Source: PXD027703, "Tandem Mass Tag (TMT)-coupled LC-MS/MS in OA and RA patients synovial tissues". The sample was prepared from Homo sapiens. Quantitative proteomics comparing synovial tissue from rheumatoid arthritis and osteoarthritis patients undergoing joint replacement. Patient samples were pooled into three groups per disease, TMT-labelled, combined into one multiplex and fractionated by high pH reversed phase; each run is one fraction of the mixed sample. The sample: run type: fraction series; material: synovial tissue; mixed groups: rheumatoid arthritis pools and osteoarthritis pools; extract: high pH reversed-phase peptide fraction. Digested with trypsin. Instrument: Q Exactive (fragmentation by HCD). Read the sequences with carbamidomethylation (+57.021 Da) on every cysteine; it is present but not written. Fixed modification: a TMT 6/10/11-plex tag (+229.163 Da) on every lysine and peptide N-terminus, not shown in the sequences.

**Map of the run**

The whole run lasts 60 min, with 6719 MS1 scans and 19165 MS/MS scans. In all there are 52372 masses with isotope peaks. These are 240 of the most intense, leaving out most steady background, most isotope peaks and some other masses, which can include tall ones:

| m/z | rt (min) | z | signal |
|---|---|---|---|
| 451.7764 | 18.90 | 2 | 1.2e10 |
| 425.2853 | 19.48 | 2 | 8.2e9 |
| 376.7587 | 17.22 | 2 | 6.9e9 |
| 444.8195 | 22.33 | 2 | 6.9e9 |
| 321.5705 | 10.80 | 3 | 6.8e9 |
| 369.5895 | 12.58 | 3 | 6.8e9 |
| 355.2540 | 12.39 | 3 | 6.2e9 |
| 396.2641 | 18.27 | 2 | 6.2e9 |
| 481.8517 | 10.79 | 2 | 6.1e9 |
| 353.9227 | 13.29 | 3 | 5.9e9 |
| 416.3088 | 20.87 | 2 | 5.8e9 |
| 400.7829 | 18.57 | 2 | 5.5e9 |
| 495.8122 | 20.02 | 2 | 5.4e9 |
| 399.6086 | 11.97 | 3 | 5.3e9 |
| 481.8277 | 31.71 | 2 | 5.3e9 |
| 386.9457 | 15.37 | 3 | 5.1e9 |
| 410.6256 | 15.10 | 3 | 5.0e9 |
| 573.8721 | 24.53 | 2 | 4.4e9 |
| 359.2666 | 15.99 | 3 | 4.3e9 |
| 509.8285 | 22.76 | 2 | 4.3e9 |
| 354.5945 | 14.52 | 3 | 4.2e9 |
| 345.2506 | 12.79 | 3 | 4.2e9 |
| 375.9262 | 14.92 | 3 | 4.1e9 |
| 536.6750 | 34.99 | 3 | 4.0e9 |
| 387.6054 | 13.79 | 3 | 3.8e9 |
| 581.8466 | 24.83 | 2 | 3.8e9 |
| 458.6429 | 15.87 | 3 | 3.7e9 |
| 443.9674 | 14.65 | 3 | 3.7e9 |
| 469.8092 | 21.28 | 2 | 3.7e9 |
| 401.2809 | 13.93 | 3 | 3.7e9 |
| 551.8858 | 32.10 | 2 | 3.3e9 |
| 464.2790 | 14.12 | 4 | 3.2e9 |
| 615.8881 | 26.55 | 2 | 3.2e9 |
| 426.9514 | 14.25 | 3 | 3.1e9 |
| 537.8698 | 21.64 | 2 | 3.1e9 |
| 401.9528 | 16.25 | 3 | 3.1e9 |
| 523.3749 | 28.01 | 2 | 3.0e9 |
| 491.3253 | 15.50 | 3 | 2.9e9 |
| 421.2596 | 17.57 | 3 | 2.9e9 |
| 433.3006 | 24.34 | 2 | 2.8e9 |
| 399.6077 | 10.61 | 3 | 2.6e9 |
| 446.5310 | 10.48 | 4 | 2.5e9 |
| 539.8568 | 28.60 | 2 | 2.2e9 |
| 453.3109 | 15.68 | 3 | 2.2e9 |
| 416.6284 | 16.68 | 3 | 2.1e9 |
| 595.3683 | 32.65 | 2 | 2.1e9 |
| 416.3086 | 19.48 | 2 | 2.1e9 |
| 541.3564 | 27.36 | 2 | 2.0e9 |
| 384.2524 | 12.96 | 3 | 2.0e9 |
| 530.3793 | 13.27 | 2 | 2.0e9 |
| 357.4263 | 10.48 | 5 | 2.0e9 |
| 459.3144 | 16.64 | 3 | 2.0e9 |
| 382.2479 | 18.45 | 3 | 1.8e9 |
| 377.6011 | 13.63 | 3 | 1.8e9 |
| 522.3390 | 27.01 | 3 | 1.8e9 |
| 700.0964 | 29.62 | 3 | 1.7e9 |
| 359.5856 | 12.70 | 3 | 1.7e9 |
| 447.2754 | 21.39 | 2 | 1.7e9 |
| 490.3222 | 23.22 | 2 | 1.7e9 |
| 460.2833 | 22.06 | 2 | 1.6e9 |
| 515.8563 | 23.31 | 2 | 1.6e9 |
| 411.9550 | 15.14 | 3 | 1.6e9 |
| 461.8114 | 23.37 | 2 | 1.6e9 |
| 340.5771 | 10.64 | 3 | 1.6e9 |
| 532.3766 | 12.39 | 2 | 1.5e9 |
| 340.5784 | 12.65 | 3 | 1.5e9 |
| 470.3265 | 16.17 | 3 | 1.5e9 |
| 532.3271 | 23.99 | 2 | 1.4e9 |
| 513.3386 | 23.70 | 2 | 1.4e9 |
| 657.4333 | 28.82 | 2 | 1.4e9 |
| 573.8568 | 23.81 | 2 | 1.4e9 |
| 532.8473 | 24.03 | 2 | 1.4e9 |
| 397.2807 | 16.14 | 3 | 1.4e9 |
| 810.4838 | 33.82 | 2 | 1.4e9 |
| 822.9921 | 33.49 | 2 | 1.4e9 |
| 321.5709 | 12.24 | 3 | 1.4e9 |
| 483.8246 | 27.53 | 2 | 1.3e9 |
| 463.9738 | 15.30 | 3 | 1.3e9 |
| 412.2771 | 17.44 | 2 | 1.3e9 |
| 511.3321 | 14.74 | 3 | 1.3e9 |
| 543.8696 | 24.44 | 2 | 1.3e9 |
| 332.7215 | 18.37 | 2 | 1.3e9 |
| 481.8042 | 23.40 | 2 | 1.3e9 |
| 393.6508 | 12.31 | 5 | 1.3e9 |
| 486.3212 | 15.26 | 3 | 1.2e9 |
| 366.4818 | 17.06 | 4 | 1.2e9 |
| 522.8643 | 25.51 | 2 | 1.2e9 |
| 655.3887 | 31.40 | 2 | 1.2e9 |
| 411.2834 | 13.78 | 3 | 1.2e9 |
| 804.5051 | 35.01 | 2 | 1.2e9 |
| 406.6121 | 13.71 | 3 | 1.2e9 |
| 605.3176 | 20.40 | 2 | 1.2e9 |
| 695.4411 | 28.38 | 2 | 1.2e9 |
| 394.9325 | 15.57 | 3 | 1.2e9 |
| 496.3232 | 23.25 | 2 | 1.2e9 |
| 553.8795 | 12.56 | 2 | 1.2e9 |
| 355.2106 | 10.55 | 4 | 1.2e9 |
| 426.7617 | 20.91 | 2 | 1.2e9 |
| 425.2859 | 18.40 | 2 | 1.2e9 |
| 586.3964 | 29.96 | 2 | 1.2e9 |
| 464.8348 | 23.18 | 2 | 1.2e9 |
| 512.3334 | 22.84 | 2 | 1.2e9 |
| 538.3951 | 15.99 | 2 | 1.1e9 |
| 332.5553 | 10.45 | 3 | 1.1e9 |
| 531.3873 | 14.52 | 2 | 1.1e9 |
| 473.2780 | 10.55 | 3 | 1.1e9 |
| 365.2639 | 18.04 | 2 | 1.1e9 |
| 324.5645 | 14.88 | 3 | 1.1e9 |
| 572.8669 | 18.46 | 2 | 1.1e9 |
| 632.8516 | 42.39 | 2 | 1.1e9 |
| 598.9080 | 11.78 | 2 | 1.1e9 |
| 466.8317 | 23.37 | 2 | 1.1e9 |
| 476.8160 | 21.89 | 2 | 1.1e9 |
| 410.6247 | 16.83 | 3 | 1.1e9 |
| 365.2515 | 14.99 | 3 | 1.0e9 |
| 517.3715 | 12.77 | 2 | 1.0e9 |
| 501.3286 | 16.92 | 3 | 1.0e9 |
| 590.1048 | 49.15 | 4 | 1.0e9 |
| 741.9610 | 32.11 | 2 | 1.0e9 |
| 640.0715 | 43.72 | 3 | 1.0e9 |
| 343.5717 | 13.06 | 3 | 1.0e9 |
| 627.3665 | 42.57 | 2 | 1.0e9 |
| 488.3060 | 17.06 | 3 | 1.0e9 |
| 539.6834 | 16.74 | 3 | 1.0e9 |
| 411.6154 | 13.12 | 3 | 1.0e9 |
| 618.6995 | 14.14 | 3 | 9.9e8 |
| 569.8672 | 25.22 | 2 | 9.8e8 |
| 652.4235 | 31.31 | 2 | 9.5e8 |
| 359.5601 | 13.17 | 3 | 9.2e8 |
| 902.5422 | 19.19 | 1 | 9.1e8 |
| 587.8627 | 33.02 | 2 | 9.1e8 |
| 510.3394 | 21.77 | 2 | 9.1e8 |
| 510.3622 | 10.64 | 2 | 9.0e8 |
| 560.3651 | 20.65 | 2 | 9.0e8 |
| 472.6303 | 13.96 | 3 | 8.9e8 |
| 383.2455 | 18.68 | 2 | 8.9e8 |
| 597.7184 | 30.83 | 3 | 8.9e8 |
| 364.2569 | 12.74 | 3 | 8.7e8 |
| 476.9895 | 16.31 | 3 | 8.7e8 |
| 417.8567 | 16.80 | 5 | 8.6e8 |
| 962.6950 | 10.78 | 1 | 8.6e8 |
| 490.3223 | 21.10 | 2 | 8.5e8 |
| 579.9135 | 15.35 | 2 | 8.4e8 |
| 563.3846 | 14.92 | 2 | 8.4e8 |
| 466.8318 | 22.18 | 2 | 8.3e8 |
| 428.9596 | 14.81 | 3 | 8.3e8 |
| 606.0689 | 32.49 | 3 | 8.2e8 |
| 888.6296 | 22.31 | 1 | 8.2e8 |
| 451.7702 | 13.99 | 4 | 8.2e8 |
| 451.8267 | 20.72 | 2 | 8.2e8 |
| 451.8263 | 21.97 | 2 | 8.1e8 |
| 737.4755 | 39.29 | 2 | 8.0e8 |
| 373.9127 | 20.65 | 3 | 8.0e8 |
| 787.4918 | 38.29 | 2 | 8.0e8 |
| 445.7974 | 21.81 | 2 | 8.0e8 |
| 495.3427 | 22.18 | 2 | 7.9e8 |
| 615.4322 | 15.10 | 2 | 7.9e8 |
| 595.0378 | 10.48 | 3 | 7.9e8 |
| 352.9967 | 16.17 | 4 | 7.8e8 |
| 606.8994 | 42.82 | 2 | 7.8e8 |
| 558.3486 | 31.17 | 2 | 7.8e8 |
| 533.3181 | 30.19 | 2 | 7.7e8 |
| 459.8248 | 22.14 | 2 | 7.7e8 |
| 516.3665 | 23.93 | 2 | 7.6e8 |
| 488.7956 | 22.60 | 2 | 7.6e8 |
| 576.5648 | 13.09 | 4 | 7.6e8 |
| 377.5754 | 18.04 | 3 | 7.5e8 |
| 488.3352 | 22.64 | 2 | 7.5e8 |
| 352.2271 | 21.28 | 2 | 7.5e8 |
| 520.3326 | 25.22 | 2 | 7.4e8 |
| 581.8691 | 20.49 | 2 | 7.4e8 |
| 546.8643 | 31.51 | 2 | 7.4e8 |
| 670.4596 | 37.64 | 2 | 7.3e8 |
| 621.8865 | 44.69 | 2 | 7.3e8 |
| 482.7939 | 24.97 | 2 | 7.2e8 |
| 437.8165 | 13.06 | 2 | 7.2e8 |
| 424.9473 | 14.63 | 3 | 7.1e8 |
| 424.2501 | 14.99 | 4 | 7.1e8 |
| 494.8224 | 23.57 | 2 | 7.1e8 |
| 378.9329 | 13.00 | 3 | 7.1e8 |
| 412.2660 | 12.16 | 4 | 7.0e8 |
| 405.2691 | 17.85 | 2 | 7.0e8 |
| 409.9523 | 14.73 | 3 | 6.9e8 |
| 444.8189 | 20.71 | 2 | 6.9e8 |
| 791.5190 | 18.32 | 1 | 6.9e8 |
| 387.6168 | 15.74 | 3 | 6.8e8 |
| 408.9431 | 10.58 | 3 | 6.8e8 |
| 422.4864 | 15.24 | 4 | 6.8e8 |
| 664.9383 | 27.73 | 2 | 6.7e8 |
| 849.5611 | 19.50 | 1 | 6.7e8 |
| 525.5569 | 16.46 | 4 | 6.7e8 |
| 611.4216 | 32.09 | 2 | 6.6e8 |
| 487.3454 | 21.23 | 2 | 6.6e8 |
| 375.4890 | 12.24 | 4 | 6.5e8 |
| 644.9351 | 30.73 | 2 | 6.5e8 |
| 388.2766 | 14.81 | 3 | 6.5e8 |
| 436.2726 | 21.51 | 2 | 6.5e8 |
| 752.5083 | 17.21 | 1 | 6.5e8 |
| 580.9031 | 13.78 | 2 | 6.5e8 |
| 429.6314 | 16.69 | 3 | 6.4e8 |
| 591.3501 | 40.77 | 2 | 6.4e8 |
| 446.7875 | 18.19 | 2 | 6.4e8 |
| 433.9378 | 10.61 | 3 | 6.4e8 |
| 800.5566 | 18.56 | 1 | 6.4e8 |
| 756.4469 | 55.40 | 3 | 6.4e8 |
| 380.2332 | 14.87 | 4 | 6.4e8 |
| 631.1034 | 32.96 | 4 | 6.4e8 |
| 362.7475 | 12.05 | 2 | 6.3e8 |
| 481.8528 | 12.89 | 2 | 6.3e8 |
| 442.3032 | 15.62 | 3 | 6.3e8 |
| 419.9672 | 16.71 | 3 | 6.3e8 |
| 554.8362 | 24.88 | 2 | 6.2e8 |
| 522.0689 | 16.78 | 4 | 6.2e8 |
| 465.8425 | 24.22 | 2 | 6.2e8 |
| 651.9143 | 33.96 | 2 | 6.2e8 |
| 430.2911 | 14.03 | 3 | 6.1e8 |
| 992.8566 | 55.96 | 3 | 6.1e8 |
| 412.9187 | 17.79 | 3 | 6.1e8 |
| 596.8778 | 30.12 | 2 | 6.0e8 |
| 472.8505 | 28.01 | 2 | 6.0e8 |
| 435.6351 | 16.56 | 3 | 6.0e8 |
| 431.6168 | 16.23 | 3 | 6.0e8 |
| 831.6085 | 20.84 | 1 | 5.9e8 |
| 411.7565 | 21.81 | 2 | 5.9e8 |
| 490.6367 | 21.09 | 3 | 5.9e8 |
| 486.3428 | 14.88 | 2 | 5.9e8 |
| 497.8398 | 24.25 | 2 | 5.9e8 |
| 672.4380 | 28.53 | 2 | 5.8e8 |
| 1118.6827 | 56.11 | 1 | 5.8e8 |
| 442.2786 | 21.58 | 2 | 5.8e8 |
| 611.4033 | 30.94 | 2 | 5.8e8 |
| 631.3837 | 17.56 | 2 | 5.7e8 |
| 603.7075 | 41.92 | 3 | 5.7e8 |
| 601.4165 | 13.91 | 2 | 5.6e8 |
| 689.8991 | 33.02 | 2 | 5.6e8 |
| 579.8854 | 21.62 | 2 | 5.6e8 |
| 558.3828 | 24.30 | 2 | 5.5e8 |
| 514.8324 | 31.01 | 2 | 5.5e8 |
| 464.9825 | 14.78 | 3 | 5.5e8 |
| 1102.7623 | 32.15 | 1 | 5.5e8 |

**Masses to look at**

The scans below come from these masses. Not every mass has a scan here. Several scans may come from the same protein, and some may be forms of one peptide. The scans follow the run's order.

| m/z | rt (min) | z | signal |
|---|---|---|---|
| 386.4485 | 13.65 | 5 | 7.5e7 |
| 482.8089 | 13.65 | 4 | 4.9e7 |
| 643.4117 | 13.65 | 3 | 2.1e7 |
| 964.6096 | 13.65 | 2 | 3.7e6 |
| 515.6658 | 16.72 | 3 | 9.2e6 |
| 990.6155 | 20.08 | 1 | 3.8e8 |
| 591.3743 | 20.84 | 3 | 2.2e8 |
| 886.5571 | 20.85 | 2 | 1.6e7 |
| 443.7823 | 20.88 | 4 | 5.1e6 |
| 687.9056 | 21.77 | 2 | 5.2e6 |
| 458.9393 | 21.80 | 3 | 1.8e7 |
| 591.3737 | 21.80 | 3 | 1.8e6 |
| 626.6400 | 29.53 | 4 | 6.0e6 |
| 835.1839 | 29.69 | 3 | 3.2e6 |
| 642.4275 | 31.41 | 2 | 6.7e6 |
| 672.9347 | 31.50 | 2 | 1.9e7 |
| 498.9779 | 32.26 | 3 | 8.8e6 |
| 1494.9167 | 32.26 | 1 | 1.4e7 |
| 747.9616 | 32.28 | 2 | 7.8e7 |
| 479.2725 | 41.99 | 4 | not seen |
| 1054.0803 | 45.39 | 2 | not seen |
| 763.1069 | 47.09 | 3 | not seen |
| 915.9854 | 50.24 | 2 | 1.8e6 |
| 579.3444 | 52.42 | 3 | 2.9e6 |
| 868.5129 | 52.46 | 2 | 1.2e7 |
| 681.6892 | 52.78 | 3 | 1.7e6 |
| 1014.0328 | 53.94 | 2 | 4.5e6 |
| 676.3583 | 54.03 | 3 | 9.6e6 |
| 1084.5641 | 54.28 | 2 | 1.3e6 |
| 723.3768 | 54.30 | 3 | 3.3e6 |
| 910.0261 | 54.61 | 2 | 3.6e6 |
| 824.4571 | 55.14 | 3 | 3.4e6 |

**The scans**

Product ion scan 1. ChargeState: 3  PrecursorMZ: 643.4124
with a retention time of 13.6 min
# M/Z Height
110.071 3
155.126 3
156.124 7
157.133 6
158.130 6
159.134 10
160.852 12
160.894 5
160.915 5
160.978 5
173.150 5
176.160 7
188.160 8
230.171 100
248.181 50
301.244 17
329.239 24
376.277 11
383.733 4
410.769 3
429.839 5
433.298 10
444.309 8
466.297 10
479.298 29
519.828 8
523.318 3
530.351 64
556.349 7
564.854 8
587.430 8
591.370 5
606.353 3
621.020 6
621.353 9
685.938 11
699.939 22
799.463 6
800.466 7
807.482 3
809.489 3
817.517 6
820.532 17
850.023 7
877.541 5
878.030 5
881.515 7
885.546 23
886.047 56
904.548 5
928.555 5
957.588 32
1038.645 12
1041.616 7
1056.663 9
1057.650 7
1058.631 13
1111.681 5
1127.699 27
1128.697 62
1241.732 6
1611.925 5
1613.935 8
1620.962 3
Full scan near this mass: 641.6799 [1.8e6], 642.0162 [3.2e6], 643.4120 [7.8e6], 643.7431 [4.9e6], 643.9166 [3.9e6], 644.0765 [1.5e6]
Best candidate: KTESHKPGK (0.99)
From: Histone H2A type 2-B (H2AC21, Q8IUE6)
Labelled peaks: [(376.277, "y1"), (433.298, "y2"), (530.351, "y3"), (444.309, "y4(2+)"), (1111.681, "y6"), (556.349, "y6(2+)"), (587.430, "b1"), (817.517, "b3"), (904.548, "b4"), (1041.616, "b5"), (699.939, "b6(2+)"), (110.071, "imm. H"), (230.171, "whole tag")]

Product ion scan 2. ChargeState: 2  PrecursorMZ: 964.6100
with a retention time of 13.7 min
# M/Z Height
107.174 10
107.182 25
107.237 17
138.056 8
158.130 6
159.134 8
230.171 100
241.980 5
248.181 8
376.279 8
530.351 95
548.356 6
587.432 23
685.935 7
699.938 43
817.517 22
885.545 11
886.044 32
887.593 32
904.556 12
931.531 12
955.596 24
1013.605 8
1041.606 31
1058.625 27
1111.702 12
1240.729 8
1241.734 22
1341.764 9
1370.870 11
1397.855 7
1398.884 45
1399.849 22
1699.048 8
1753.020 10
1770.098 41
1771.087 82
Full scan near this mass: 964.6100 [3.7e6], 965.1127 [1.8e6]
The same neutral mass as scan 1, in a different charge state and at about the same time. The peaks in common include that scan's b1, b3, b4, b5, b6(2+), y1, y3 and y6.
Best candidate: KTESHKPGK (0.99)
From: Histone H2A type 2-B (H2AC21, Q8IUE6)
Labelled peaks: [(376.279, "y1"), (530.351, "y3"), (887.593, "y4"), (1111.702, "y6"), (1240.729, "y7"), (1341.764, "y8"), (587.432, "b1"), (817.517, "b3"), (904.556, "b4"), (1041.606, "b5"), (1398.884, "b6"), (699.938, "b6(2+)"), (1370.870, "a6"), (955.596, "parent-H2O(2+)"), (230.171, "whole tag")]

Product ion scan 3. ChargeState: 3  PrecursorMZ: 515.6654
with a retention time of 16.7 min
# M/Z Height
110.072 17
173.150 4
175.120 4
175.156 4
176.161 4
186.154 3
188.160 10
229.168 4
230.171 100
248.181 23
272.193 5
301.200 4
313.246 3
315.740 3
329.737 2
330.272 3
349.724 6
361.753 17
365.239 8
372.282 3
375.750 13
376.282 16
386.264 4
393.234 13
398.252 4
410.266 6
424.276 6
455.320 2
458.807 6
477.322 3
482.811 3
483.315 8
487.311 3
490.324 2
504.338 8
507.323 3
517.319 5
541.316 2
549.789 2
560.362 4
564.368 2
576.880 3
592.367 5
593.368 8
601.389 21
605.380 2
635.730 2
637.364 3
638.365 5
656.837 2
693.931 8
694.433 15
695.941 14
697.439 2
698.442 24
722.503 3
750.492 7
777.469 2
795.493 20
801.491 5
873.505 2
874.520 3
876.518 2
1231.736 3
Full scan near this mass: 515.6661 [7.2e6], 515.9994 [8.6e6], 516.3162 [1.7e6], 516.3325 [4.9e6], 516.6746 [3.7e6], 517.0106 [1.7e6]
Best candidate: YKPPPQK (0.99)
From: Rho GDP-dissociation inhibitor 2 (ARHGDIB, P52566)
Labelled peaks: [(376.282, "y1"), (504.338, "y2"), (601.389, "y3"), (301.200, "y3(2+)"), (698.442, "y4"), (349.724, "y4(2+)"), (795.493, "y5"), (398.252, "y5(2+)"), (576.880, "y6(2+)"), (393.234, "b1"), (750.492, "b2"), (375.750, "b2(2+)"), (424.276, "b3(2+)"), (487.311, "y2-NH3"), (365.239, "a1"), (722.503, "a2"), (230.171, "whole tag")]

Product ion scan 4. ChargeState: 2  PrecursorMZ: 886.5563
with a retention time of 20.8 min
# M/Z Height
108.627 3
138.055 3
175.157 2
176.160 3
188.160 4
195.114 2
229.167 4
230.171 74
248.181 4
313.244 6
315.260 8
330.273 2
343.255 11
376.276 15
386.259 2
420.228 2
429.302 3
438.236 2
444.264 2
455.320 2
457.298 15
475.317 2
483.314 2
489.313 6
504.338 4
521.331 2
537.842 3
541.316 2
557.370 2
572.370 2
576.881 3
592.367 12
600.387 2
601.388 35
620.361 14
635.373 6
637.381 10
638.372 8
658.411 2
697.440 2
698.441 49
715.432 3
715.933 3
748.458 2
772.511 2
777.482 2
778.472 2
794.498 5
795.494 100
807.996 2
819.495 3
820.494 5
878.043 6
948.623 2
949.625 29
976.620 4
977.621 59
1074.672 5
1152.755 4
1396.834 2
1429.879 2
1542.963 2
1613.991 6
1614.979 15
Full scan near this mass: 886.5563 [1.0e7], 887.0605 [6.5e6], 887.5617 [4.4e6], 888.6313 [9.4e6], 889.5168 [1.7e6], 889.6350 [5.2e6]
Compared with scan 3, the neutral mass is about 227.12 Da heavier. Shared peaks include that scan's y1, y2, y3, y4, y5 and y6(2+). Shifted by that mass, divided by the ion's charge: scan 3's b1 to 620.361 (b3 here), b2 to 977.621 (b4 here), b2(2+) to 489.313 (b4(2+) here), b3(2+) to 537.842 (b5(2+) here).
Best candidate: LNYKPPPQK (0.99)
From: Rho GDP-dissociation inhibitor 2 (ARHGDIB, P52566)
Labelled peaks: [(376.276, "y1"), (504.338, "y2"), (601.388, "y3"), (698.441, "y4"), (795.494, "y5"), (1152.755, "y6"), (576.881, "y6(2+)"), (658.411, "y7(2+)"), (715.432, "y8(2+)"), (343.255, "b1"), (457.298, "b2"), (620.361, "b3"), (977.621, "b4"), (489.313, "b4(2+)"), (1074.672, "b5"), (537.842, "b5(2+)"), (1396.834, "b8"), (778.472, "y5-NH3"), (315.260, "a1"), (429.302, "a2"), (592.367, "a3"), (949.625, "a4"), (878.043, "parent-NH3(2+)"), (195.114, "PP internal"), (420.228, "PPPQ internal"), (455.320, "KP internal"), (521.331, "YK internal"), (635.373, "NYK internal"), (230.171, "whole tag"), (715.933, "y8(2+) M+1")]

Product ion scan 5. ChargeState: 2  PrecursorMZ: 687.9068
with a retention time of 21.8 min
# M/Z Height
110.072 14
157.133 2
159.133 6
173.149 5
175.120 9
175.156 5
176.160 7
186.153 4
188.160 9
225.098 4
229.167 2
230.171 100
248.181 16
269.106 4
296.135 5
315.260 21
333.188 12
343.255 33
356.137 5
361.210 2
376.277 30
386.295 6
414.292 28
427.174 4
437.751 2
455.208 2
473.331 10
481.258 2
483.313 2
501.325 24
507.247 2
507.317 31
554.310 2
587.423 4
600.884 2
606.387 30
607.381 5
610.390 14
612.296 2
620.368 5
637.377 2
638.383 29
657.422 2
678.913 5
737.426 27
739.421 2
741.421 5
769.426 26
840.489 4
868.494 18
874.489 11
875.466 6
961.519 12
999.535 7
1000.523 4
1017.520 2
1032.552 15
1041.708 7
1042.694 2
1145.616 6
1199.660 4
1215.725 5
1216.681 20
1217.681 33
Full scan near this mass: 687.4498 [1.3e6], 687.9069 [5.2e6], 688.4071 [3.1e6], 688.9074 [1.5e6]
Best candidate: LASHMVMK (0.99)
From: Apolipoprotein L2 (APOL2, Q9BQE5)
Labelled peaks: [(376.277, "y1"), (507.317, "y2"), (606.387, "y3"), (737.426, "y4"), (874.489, "y5"), (437.751, "y5(2+)"), (961.519, "y6"), (481.258, "y6(2+)"), (1032.552, "y7"), (343.255, "b1"), (414.292, "b2"), (501.325, "b3"), (638.383, "b4"), (769.426, "b5"), (868.494, "b6"), (999.535, "b7"), (483.313, "b3-H2O"), (620.368, "b4-H2O"), (315.260, "a1"), (386.295, "a2"), (473.331, "a3"), (610.390, "a4"), (225.098, "SH internal"), (269.106, "HM internal"), (296.135, "ASH internal"), (356.137, "SHM internal"), (427.174, "ASHM internal"), (455.208, "SHMV internal"), (110.072, "imm. H"), (230.171, "whole tag")]

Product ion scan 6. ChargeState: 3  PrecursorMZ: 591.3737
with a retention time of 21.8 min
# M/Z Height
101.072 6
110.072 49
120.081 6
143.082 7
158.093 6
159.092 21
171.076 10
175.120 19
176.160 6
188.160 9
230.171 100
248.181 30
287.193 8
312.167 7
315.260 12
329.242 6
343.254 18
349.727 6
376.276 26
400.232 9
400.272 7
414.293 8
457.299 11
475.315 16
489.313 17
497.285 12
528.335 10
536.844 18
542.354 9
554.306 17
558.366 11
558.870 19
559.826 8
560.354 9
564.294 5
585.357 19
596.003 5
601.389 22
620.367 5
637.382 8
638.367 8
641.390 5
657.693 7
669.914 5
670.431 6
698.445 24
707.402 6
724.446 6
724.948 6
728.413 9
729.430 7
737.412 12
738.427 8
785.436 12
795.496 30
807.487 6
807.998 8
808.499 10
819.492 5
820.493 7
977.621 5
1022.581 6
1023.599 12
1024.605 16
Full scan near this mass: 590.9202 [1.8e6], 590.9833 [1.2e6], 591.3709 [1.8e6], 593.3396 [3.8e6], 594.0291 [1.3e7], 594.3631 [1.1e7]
The same neutral mass as scan 4, at another charge. Shared peaks include scan 4's b2, b3, b4, b4(2+), y1, y3, y4 and y5.
Best candidate: LNYKPPPQK (0.99)
From: Rho GDP-dissociation inhibitor 2 (ARHGDIB, P52566)
Labelled peaks: [(376.276, "y1"), (601.389, "y3"), (698.445, "y4"), (349.727, "y4(2+)"), (795.496, "y5"), (343.254, "b1"), (457.299, "b2"), (620.367, "b3"), (977.621, "b4"), (489.313, "b4(2+)"), (315.260, "a1"), (101.072, "imm. Q"), (230.171, "whole tag")]

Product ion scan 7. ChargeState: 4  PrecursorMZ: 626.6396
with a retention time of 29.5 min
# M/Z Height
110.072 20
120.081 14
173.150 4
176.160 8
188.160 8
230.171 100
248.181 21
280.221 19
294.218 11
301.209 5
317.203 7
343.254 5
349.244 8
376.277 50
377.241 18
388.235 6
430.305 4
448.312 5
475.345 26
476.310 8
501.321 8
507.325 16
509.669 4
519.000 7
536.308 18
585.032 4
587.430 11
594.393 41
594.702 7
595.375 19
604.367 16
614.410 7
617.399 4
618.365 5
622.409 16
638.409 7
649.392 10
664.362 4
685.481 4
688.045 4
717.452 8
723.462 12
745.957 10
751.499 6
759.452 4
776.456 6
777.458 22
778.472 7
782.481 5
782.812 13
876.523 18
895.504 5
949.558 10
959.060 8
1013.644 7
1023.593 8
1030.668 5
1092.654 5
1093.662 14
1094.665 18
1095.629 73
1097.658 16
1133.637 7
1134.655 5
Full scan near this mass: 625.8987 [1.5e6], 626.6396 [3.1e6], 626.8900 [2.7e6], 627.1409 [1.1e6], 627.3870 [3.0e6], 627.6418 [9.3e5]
Best candidate: KPTLDKPSPETFVK (0.99)
From: Very-long-chain 3-oxoacyl-CoA reductase (HSD17B12, Q53GQ0)
Labelled peaks: [(376.277, "y1"), (475.345, "y2"), (622.409, "y3"), (723.462, "y4"), (949.558, "y6"), (1133.637, "y8"), (745.957, "y9(2+)"), (959.060, "y13(2+)"), (587.430, "b1"), (294.218, "b1(2+)"), (1013.644, "b5"), (507.325, "b5(2+)"), (519.000, "b8(3+)"), (120.081, "imm. F"), (230.171, "whole tag")]

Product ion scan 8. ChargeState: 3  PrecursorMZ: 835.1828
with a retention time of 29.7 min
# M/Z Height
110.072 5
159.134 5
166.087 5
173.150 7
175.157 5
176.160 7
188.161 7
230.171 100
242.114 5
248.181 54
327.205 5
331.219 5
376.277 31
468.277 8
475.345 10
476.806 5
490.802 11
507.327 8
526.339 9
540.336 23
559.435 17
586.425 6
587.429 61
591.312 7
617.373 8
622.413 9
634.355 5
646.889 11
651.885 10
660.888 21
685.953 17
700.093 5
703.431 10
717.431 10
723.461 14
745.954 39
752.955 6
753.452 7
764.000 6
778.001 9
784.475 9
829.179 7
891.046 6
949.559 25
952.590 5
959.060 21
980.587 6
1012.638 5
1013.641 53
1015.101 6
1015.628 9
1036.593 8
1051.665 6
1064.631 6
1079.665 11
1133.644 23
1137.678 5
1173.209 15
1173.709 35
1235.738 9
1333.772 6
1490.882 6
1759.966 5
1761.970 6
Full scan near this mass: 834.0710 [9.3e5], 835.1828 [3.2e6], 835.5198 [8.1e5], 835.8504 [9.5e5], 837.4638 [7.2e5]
Same neutral mass as scan 7, in a different charge state and at about the same time. Shared peaks include that scan's y1, y2, y3, y4, y6, y8, y9(2+) and y13(2+).
Best candidate: KPTLDKPSPETFVK (0.99)
From: Very-long-chain 3-oxoacyl-CoA reductase (HSD17B12, Q53GQ0)
Labelled peaks: [(376.277, "y1"), (475.345, "y2"), (622.413, "y3"), (723.461, "y4"), (949.559, "y6"), (1036.593, "y7"), (1133.644, "y8"), (745.954, "y9(2+)"), (959.060, "y13(2+)"), (587.429, "b1"), (1013.641, "b5"), (507.327, "b5(2+)"), (685.953, "b6(2+)"), (778.001, "b8(2+)"), (891.046, "b10(2+)"), (1015.101, "b12(2+)"), (1064.631, "b13(2+)"), (559.435, "a1"), (829.179, "parent-H2O(3+)"), (784.475, "PTLDK internal"), (230.171, "whole tag")]

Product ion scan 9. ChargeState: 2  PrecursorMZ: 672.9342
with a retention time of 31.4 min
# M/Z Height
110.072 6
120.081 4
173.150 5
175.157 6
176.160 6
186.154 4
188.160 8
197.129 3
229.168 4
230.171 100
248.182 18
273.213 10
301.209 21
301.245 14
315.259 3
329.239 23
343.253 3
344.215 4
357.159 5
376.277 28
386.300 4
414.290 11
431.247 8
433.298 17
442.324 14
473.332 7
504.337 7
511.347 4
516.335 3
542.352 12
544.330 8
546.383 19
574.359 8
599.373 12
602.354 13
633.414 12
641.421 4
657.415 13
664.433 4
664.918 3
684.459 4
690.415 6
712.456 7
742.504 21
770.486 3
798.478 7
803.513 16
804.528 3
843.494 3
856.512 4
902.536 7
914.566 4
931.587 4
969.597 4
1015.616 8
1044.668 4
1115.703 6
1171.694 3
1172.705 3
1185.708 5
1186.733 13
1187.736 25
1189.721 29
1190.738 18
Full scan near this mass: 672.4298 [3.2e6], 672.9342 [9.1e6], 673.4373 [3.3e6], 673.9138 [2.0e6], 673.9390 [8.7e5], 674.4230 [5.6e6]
Best candidate: ALQGISGLK (0.99)
From: Serine palmitoyltransferase 1 (SPTLC1, O15269)
Labelled peaks: [(376.277, "y1"), (546.383, "y3"), (633.414, "y4"), (803.513, "y6"), (931.587, "y7"), (1044.668, "y8"), (301.209, "b1"), (414.290, "b2"), (542.352, "b3"), (599.373, "b4"), (712.456, "b5"), (856.512, "b7"), (969.597, "b8"), (273.213, "a1"), (386.300, "a2"), (684.459, "a5"), (230.171, "whole tag")]

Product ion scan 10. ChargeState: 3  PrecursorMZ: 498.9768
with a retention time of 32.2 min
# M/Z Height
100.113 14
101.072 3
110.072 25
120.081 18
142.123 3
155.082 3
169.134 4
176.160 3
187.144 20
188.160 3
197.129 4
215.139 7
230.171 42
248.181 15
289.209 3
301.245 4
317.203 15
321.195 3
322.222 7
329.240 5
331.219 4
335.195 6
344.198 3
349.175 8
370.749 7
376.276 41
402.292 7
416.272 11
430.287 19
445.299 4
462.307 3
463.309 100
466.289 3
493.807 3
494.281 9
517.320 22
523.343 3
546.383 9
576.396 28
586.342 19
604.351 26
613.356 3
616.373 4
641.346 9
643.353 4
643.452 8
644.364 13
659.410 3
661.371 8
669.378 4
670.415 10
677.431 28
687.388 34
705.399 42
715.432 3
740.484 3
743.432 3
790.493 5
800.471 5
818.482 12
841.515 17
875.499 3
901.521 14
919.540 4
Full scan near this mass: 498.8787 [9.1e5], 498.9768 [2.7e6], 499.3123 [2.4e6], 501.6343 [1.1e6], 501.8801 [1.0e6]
Best candidate: SLSSTLTLSK (0.99)
From: Immunoglobulin kappa light chain (P0DOX7) (or a close relative)
Labelled peaks: [(376.276, "y1"), (463.309, "y2"), (576.396, "y3"), (317.203, "b1"), (430.287, "b2"), (517.320, "b3"), (604.351, "b4"), (705.399, "b5"), (818.482, "b6"), (445.299, "y2-H2O"), (586.342, "b4-H2O"), (687.388, "b5-H2O"), (800.471, "b6-H2O"), (901.521, "b7-H2O"), (289.209, "a1"), (402.292, "a2"), (790.493, "a6"), (187.144, "TL-CO internal"), (197.129, "TL-H2O internal"), (215.139, "TL internal"), (230.171, "whole tag")]

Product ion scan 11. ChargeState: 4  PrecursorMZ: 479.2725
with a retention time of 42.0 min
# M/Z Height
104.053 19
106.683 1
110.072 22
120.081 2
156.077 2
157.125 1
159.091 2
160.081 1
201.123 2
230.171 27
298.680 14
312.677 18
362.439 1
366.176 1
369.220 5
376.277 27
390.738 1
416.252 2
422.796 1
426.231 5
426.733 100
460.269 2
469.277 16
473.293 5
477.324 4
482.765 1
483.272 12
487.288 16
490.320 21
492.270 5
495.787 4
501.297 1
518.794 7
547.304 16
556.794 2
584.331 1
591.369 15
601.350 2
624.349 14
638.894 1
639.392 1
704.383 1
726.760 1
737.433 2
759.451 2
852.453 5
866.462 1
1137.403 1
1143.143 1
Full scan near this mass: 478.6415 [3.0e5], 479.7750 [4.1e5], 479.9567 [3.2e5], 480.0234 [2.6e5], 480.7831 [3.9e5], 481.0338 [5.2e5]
Best candidate: WAHLDIAGVMTNK (0.99)
From: Cytosol aminopeptidase (LAP3, P28838)
Labelled peaks: [(376.277, "y1"), (490.320, "y2"), (591.369, "y3"), (416.252, "b1"), (487.288, "b2"), (624.349, "b3"), (312.677, "b3(2+)"), (737.433, "b4"), (369.220, "b4(2+)"), (852.453, "b5"), (426.733, "b5(2+)"), (483.272, "b6(2+)"), (518.794, "b7(2+)"), (547.304, "b8(2+)"), (473.293, "y2-NH3"), (469.277, "b2-H2O"), (366.176, "HLD internal"), (104.053, "imm. M"), (110.072, "imm. H"), (159.091, "imm. W"), (230.171, "whole tag")]

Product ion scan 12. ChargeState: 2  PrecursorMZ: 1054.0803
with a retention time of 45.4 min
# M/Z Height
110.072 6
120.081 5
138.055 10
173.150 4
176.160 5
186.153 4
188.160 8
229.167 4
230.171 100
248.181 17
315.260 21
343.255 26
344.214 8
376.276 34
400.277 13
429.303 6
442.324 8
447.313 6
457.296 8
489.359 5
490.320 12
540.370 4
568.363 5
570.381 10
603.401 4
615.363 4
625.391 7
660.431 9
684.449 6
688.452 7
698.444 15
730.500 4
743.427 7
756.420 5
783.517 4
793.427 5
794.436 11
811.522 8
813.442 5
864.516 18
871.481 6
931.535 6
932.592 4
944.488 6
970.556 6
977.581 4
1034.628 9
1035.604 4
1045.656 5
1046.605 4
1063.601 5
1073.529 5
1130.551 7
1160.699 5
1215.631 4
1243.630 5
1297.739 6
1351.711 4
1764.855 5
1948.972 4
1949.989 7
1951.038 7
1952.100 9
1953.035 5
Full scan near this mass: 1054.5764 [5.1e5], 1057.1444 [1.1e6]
Best candidate: IGPAGMGMEGIGFGINK (0.99)
From: Heterogeneous nuclear ribonucleoprotein M (HNRNPM, P52272)
Labelled peaks: [(376.276, "y1"), (490.320, "y2"), (603.401, "y3"), (660.431, "y4"), (864.516, "y6"), (977.581, "y7"), (1034.628, "y8"), (1351.711, "y11"), (343.255, "b1"), (400.277, "b2"), (568.363, "b4"), (625.391, "b5"), (756.420, "b6"), (813.442, "b7"), (944.488, "b8"), (1073.529, "b9"), (1130.551, "b10"), (1243.630, "b11"), (315.260, "a1"), (540.370, "a4"), (120.081, "imm. F"), (230.171, "whole tag")]

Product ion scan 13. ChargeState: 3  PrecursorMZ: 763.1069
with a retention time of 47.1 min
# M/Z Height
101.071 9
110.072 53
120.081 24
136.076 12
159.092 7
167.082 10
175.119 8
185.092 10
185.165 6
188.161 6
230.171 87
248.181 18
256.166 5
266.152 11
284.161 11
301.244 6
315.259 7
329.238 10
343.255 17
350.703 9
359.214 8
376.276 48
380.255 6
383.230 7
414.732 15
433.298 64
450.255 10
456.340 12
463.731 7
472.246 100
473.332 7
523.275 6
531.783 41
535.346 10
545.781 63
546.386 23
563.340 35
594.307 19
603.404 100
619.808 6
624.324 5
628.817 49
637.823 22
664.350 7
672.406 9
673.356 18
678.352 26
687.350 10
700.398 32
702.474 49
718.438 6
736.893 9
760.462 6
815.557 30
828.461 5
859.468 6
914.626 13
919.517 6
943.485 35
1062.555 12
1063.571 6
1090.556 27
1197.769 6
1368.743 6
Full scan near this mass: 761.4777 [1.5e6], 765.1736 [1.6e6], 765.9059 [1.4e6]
Best candidate: YGLHQDFPSVVLVGLGK (0.90)
From: Cytosol aminopeptidase (LAP3, P28838)
Labelled peaks: [(376.276, "y1"), (433.298, "y2"), (546.386, "y3"), (603.404, "y4"), (702.474, "y5"), (815.557, "y6"), (914.626, "y7"), (1197.769, "y10"), (450.255, "b2"), (563.340, "b3"), (700.398, "b4"), (350.703, "b4(2+)"), (828.461, "b5"), (414.732, "b5(2+)"), (943.485, "b6"), (472.246, "b6(2+)"), (1090.556, "b7"), (545.781, "b7(2+)"), (594.307, "b8(2+)"), (637.823, "b9(2+)"), (736.893, "b11(2+)"), (463.731, "b6-NH3(2+)"), (628.817, "b9-H2O(2+)"), (678.352, "b10-H2O(2+)"), (535.346, "a3"), (672.406, "a4"), (1062.555, "a7"), (167.082, "PS-H2O internal"), (185.092, "PS internal"), (266.152, "PSV-H2O internal"), (284.161, "PSV internal"), (383.230, "PSVV internal"), (101.071, "imm. Q"), (110.072, "imm. H"), (120.081, "imm. F"), (136.076, "imm. Y"), (230.171, "whole tag")]

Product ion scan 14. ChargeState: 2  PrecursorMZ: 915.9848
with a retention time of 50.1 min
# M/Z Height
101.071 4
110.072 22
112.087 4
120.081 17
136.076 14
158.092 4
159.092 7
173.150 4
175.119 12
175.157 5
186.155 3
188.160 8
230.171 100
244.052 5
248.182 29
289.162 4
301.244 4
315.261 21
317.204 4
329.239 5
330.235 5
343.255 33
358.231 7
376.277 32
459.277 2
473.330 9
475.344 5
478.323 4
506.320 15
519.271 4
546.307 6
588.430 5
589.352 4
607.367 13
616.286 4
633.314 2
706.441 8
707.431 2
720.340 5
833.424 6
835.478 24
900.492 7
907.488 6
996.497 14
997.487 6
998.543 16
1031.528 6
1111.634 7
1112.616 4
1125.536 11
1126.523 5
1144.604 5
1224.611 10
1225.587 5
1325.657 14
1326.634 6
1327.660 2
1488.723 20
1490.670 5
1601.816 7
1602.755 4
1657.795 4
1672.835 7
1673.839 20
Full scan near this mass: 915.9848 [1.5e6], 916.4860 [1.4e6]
Best candidate: LYTVEYLSNMVGGR (0.99)
From: Bleomycin hydrolase (BLMH, Q13867)
Labelled peaks: [(175.119, "y1"), (289.162, "y3"), (519.271, "y5"), (633.314, "y6"), (720.340, "y7"), (833.424, "y8"), (996.497, "y9"), (1125.536, "y10"), (1224.611, "y11"), (1325.657, "y12"), (1488.723, "y13"), (343.255, "b1"), (506.320, "b2"), (607.367, "b3"), (706.441, "b4"), (835.478, "b5"), (998.543, "b6"), (1111.634, "b7"), (158.092, "y1-NH3"), (616.286, "y6-NH3"), (589.352, "b3-H2O"), (315.261, "a1"), (478.323, "a2"), (112.087, "imm. R-NH3"), (136.076, "imm. Y"), (230.171, "whole tag")]

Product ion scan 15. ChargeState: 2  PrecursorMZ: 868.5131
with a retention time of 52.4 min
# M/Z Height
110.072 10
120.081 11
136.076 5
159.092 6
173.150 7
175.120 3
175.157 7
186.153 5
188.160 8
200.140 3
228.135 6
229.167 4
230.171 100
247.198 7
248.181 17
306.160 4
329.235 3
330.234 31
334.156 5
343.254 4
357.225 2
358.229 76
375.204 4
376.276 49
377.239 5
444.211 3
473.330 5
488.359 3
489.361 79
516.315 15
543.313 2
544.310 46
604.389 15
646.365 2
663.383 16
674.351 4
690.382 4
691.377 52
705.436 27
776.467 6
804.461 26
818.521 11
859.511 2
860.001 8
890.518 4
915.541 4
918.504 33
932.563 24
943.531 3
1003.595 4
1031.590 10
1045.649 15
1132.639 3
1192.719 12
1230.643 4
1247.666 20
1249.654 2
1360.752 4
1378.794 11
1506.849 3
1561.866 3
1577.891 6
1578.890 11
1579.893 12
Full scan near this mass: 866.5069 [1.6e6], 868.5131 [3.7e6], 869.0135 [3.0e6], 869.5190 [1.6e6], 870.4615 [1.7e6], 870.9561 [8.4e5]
Best candidate: QWFINITDIK (0.99)
From: Isoleucine--tRNA ligase, mitochondrial (IARS2, Q9NSE4)
Labelled peaks: [(376.276, "y1"), (489.361, "y2"), (604.389, "y3"), (705.436, "y4"), (818.521, "y5"), (932.563, "y6"), (1045.649, "y7"), (1192.719, "y8"), (1378.794, "y9"), (358.229, "b1"), (544.310, "b2"), (691.377, "b3"), (804.461, "b4"), (918.504, "b5"), (1031.590, "b6"), (1132.639, "b7"), (1247.666, "b8"), (1360.752, "b9"), (915.541, "y6-NH3"), (674.351, "b3-NH3"), (1230.643, "b8-NH3"), (330.234, "a1"), (516.315, "a2"), (663.383, "a3"), (776.467, "a4"), (1003.595, "a6"), (859.511, "parent-H2O(2+)"), (860.001, "parent-NH3(2+)"), (200.140, "IN-CO internal"), (228.135, "IN internal"), (306.160, "WF-CO internal"), (334.156, "WF internal"), (375.204, "FIN internal"), (444.211, "NITD internal"), (120.081, "imm. F"), (159.092, "imm. W"), (230.171, "whole tag")]

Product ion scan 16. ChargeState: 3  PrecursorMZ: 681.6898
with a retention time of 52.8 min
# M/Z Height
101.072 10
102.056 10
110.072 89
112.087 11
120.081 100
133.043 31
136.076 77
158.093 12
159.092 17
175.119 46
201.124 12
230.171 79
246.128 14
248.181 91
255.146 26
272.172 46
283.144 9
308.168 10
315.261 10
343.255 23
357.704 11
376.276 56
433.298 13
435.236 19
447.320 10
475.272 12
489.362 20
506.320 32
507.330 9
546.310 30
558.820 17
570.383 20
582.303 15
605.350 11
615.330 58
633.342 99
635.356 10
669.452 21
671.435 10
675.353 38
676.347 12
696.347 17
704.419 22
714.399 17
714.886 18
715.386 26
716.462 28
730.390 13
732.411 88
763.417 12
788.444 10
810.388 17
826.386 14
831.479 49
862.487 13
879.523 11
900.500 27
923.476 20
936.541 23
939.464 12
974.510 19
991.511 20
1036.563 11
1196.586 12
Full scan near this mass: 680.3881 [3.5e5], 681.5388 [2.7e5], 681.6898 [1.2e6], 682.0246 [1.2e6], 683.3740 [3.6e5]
Best candidate: no reliable match

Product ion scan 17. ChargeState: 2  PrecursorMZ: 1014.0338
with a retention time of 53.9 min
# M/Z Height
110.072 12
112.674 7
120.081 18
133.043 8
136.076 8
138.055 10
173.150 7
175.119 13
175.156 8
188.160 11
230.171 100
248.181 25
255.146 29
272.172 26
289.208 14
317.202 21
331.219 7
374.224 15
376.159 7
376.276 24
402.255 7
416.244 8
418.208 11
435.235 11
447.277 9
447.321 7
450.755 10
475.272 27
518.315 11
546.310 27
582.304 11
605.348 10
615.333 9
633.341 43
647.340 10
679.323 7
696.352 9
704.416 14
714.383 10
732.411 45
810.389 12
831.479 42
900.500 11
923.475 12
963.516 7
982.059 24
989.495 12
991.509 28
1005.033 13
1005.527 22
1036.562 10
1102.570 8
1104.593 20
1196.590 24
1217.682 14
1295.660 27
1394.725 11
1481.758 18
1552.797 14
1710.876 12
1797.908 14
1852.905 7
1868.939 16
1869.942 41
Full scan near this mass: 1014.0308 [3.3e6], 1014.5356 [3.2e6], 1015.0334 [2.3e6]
Best candidate: SGTASVVCLLNNFYPR (0.99)
From: Immunoglobulin kappa light chain (P0DOX7) (or a close relative)
Labelled peaks: [(175.119, "y1"), (272.172, "y2"), (435.235, "y3"), (582.304, "y4"), (696.352, "y5"), (810.389, "y6"), (923.475, "y7"), (1036.562, "y8"), (1196.590, "y9"), (1295.660, "y10"), (1394.725, "y11"), (1481.758, "y12"), (1552.797, "y13"), (1710.876, "y15"), (317.202, "b1"), (374.224, "b2"), (475.272, "b3"), (546.310, "b4"), (633.341, "b5"), (732.411, "b6"), (831.479, "b7"), (991.509, "b8"), (1104.593, "b9"), (1217.682, "b10"), (255.146, "y2-NH3"), (418.208, "y3-NH3"), (679.323, "y5-NH3"), (615.333, "b5-H2O"), (289.208, "a1"), (447.277, "a3"), (518.315, "a4"), (605.348, "a5"), (704.416, "a6"), (963.516, "a8"), (1005.033, "parent-H2O(2+)"), (1005.527, "parent-NH3(2+)"), (376.159, "NNF internal"), (120.081, "imm. F"), (133.043, "imm. C(cam)"), (136.076, "imm. Y"), (230.171, "whole tag")]

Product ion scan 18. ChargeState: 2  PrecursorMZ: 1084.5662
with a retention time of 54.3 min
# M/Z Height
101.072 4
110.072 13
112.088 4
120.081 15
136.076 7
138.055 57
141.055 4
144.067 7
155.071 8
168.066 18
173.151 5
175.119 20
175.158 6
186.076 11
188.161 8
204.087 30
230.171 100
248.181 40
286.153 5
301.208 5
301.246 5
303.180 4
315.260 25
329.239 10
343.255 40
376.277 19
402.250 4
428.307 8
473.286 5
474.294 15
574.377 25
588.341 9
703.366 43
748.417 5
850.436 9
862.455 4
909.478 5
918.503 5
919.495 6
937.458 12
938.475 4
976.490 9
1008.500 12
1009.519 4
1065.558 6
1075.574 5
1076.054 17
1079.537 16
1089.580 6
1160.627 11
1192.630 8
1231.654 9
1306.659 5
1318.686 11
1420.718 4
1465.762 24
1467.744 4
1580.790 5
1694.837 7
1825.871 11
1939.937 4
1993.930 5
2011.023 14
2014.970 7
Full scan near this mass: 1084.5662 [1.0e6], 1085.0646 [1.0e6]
Best candidate: LMNDFSAALNNFQAVQR (0.99)
From: Syntaxin-12 (STX12, Q86Y82)
Labelled peaks: [(175.119, "y1"), (303.180, "y2"), (402.250, "y3"), (473.286, "y4"), (748.417, "y6"), (862.455, "y7"), (976.490, "y8"), (1089.580, "y9"), (1160.627, "y10"), (1231.654, "y11"), (1318.686, "y12"), (1465.762, "y13"), (1580.790, "y14"), (1694.837, "y15"), (1825.871, "y16"), (343.255, "b1"), (474.294, "b2"), (588.341, "b3"), (703.366, "b4"), (850.436, "b5"), (937.458, "b6"), (1008.500, "b7"), (1079.537, "b8"), (1192.630, "b9"), (1306.659, "b10"), (1420.718, "b11"), (286.153, "y2-NH3"), (315.260, "a1"), (909.478, "a6"), (1075.574, "parent-H2O(2+)"), (1076.054, "parent-NH3(2+)"), (101.072, "imm. Q"), (112.088, "imm. R-NH3"), (120.081, "imm. F"), (230.171, "whole tag")]

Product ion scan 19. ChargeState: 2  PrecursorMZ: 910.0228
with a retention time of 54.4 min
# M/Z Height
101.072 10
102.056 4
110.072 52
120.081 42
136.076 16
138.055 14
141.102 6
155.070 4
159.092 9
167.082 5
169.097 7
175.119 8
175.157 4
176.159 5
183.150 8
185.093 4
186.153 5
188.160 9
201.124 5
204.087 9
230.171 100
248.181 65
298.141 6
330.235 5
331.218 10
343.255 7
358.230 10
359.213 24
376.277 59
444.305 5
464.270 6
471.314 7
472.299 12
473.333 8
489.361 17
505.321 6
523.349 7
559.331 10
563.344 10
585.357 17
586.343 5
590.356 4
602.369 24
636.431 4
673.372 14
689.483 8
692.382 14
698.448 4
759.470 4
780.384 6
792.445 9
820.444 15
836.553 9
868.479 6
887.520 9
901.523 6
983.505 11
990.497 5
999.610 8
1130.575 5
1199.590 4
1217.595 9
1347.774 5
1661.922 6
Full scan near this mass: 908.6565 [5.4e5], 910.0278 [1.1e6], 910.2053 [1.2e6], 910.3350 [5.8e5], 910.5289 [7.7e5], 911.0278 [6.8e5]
Best candidate: ELSNFYFSIIK (0.99)
From: Isoleucine--tRNA ligase, mitochondrial (IARS2, Q9NSE4)
Labelled peaks: [(376.277, "y1"), (489.361, "y2"), (689.483, "y4"), (836.553, "y5"), (999.610, "y6"), (359.213, "b1"), (472.299, "b2"), (559.331, "b3"), (673.372, "b4"), (820.444, "b5"), (983.505, "b6"), (1130.575, "b7"), (1217.595, "b8"), (1199.590, "b8-H2O"), (331.218, "a1"), (444.305, "a2"), (792.445, "a5"), (901.523, "parent-NH3(2+)"), (102.056, "imm. E"), (120.081, "imm. F"), (136.076, "imm. Y"), (230.171, "whole tag")]

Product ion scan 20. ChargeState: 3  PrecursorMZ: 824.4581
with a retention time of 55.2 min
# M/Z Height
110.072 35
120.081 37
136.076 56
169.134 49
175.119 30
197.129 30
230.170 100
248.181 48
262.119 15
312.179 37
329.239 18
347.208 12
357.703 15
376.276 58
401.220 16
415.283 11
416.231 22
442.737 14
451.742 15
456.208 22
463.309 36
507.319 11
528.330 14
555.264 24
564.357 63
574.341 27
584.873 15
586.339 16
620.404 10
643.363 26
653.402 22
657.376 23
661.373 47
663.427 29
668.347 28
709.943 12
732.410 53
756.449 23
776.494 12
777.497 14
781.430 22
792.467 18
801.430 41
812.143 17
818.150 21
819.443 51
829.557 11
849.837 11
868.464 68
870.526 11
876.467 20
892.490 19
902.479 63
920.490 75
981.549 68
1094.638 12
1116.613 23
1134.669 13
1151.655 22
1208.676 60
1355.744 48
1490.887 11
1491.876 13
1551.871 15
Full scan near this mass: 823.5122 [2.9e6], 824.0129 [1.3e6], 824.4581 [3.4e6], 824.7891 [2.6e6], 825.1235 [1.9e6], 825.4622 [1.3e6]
Best candidate: VSGTSASTPVFGGILSLINEHR (0.99)
From: Tripeptidyl-peptidase 1 (TPP1, O14773)
Labelled peaks: [(175.119, "y1"), (312.179, "y2"), (555.264, "y4"), (668.347, "y5"), (781.430, "y6"), (868.464, "y7"), (981.549, "y8"), (1094.638, "y9"), (1151.655, "y10"), (1208.676, "y11"), (1355.744, "y12"), (1551.871, "y14"), (329.239, "b1"), (574.341, "b4"), (661.373, "b5"), (732.410, "b6"), (819.443, "b7"), (920.490, "b8"), (1116.613, "b10"), (643.363, "b5-H2O"), (801.430, "b7-H2O"), (902.479, "b8-H2O"), (892.490, "a8"), (169.134, "PV-CO internal"), (197.129, "PV internal"), (262.119, "FGG internal"), (401.220, "PVFG internal"), (110.072, "imm. H"), (120.081, "imm. F"), (230.170, "whole tag")]

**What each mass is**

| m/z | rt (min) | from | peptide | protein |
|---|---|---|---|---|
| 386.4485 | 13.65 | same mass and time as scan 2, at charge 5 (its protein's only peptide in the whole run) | KTESHKPGK | H2AC21 (rests on one peptide) |
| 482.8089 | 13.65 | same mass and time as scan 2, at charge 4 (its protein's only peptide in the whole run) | KTESHKPGK | H2AC21 (rests on one peptide) |
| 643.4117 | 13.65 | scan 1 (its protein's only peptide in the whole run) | KTESHKPGK | H2AC21 (rests on one peptide) |
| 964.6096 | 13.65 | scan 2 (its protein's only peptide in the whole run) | KTESHKPGK | H2AC21 (rests on one peptide) |
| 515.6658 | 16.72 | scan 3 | YKPPPQK | ARHGDIB |
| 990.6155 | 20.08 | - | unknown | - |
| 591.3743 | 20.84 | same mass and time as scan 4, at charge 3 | LNYKPPPQK | ARHGDIB |
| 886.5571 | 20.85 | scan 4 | LNYKPPPQK | ARHGDIB |
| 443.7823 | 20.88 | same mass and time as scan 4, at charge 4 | LNYKPPPQK | ARHGDIB |
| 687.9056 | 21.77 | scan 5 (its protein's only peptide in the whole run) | LASHMVMK | APOL2 (rests on one peptide) |
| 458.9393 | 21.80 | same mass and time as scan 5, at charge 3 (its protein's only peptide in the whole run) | LASHMVMK | APOL2 (rests on one peptide) |
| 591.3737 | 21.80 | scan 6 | LNYKPPPQK | ARHGDIB |
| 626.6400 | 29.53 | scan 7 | KPTLDKPSPETFVK | HSD17B12 |
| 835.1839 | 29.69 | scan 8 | KPTLDKPSPETFVK | HSD17B12 |
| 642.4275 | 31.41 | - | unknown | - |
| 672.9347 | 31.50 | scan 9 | ALQGISGLK | SPTLC1 |
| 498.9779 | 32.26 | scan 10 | SLSSTLTLSK | Immunoglobulin kappa light chain (P0DOX7) (or a close relative) |
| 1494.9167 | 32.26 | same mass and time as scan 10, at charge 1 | SLSSTLTLSK | Immunoglobulin kappa light chain (P0DOX7) (or a close relative) |
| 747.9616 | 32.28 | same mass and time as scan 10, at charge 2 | SLSSTLTLSK | Immunoglobulin kappa light chain (P0DOX7) (or a close relative) |
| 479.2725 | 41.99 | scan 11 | WAHLDIAGVMTNK | LAP3 |
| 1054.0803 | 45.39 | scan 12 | IGPAGMGMEGIGFGINK | HNRNPM |
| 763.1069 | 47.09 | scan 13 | YGLHQDFPSVVLVGLGK | LAP3 |
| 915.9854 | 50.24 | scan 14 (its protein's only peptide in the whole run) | LYTVEYLSNMVGGR | BLMH (rests on one peptide) |
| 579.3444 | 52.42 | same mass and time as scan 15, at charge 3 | QWFINITDIK | IARS2 |
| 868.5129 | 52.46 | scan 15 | QWFINITDIK | IARS2 |
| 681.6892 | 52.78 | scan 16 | unknown | - |
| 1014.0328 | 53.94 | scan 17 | SGTASVVCLLNNFYPR | Immunoglobulin kappa light chain (P0DOX7) (or a close relative) |
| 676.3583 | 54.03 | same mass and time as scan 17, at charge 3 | SGTASVVCLLNNFYPR | Immunoglobulin kappa light chain (P0DOX7) (or a close relative) |
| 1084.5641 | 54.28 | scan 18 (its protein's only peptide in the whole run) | LMNDFSAALNNFQAVQR | STX12 (rests on one peptide) |
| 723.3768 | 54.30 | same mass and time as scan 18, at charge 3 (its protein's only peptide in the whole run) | LMNDFSAALNNFQAVQR | STX12 (rests on one peptide) |
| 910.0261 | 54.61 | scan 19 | ELSNFYFSIIK | IARS2 |
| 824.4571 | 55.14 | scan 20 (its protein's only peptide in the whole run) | VSGTSASTPVFGGILSLINEHR | TPP1 (rests on one peptide) |

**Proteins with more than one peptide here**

- Scans 3, 4 and 6: 2 peptides of Rho GDP-dissociation inhibitor 2 (ARHGDIB, P52566). These scans cover residues 22-30 of its 201 residues.
- Scans 10 and 17: 2 peptides of Immunoglobulin kappa light chain (P0DOX7). These scans cover residues 127-142 and 174-183 of its 214 residues. Each could also come from a close relative.
- Scans 11 and 13: 2 peptides of Cytosol aminopeptidase (LAP3, P28838). These scans cover residues 87-103 and 477-489 of its 519 residues.
- Scans 15 and 19: 2 peptides of Isoleucine--tRNA ligase, mitochondrial (IARS2, Q9NSE4). These scans cover residues 480-489 and 793-803 of its 1012 residues.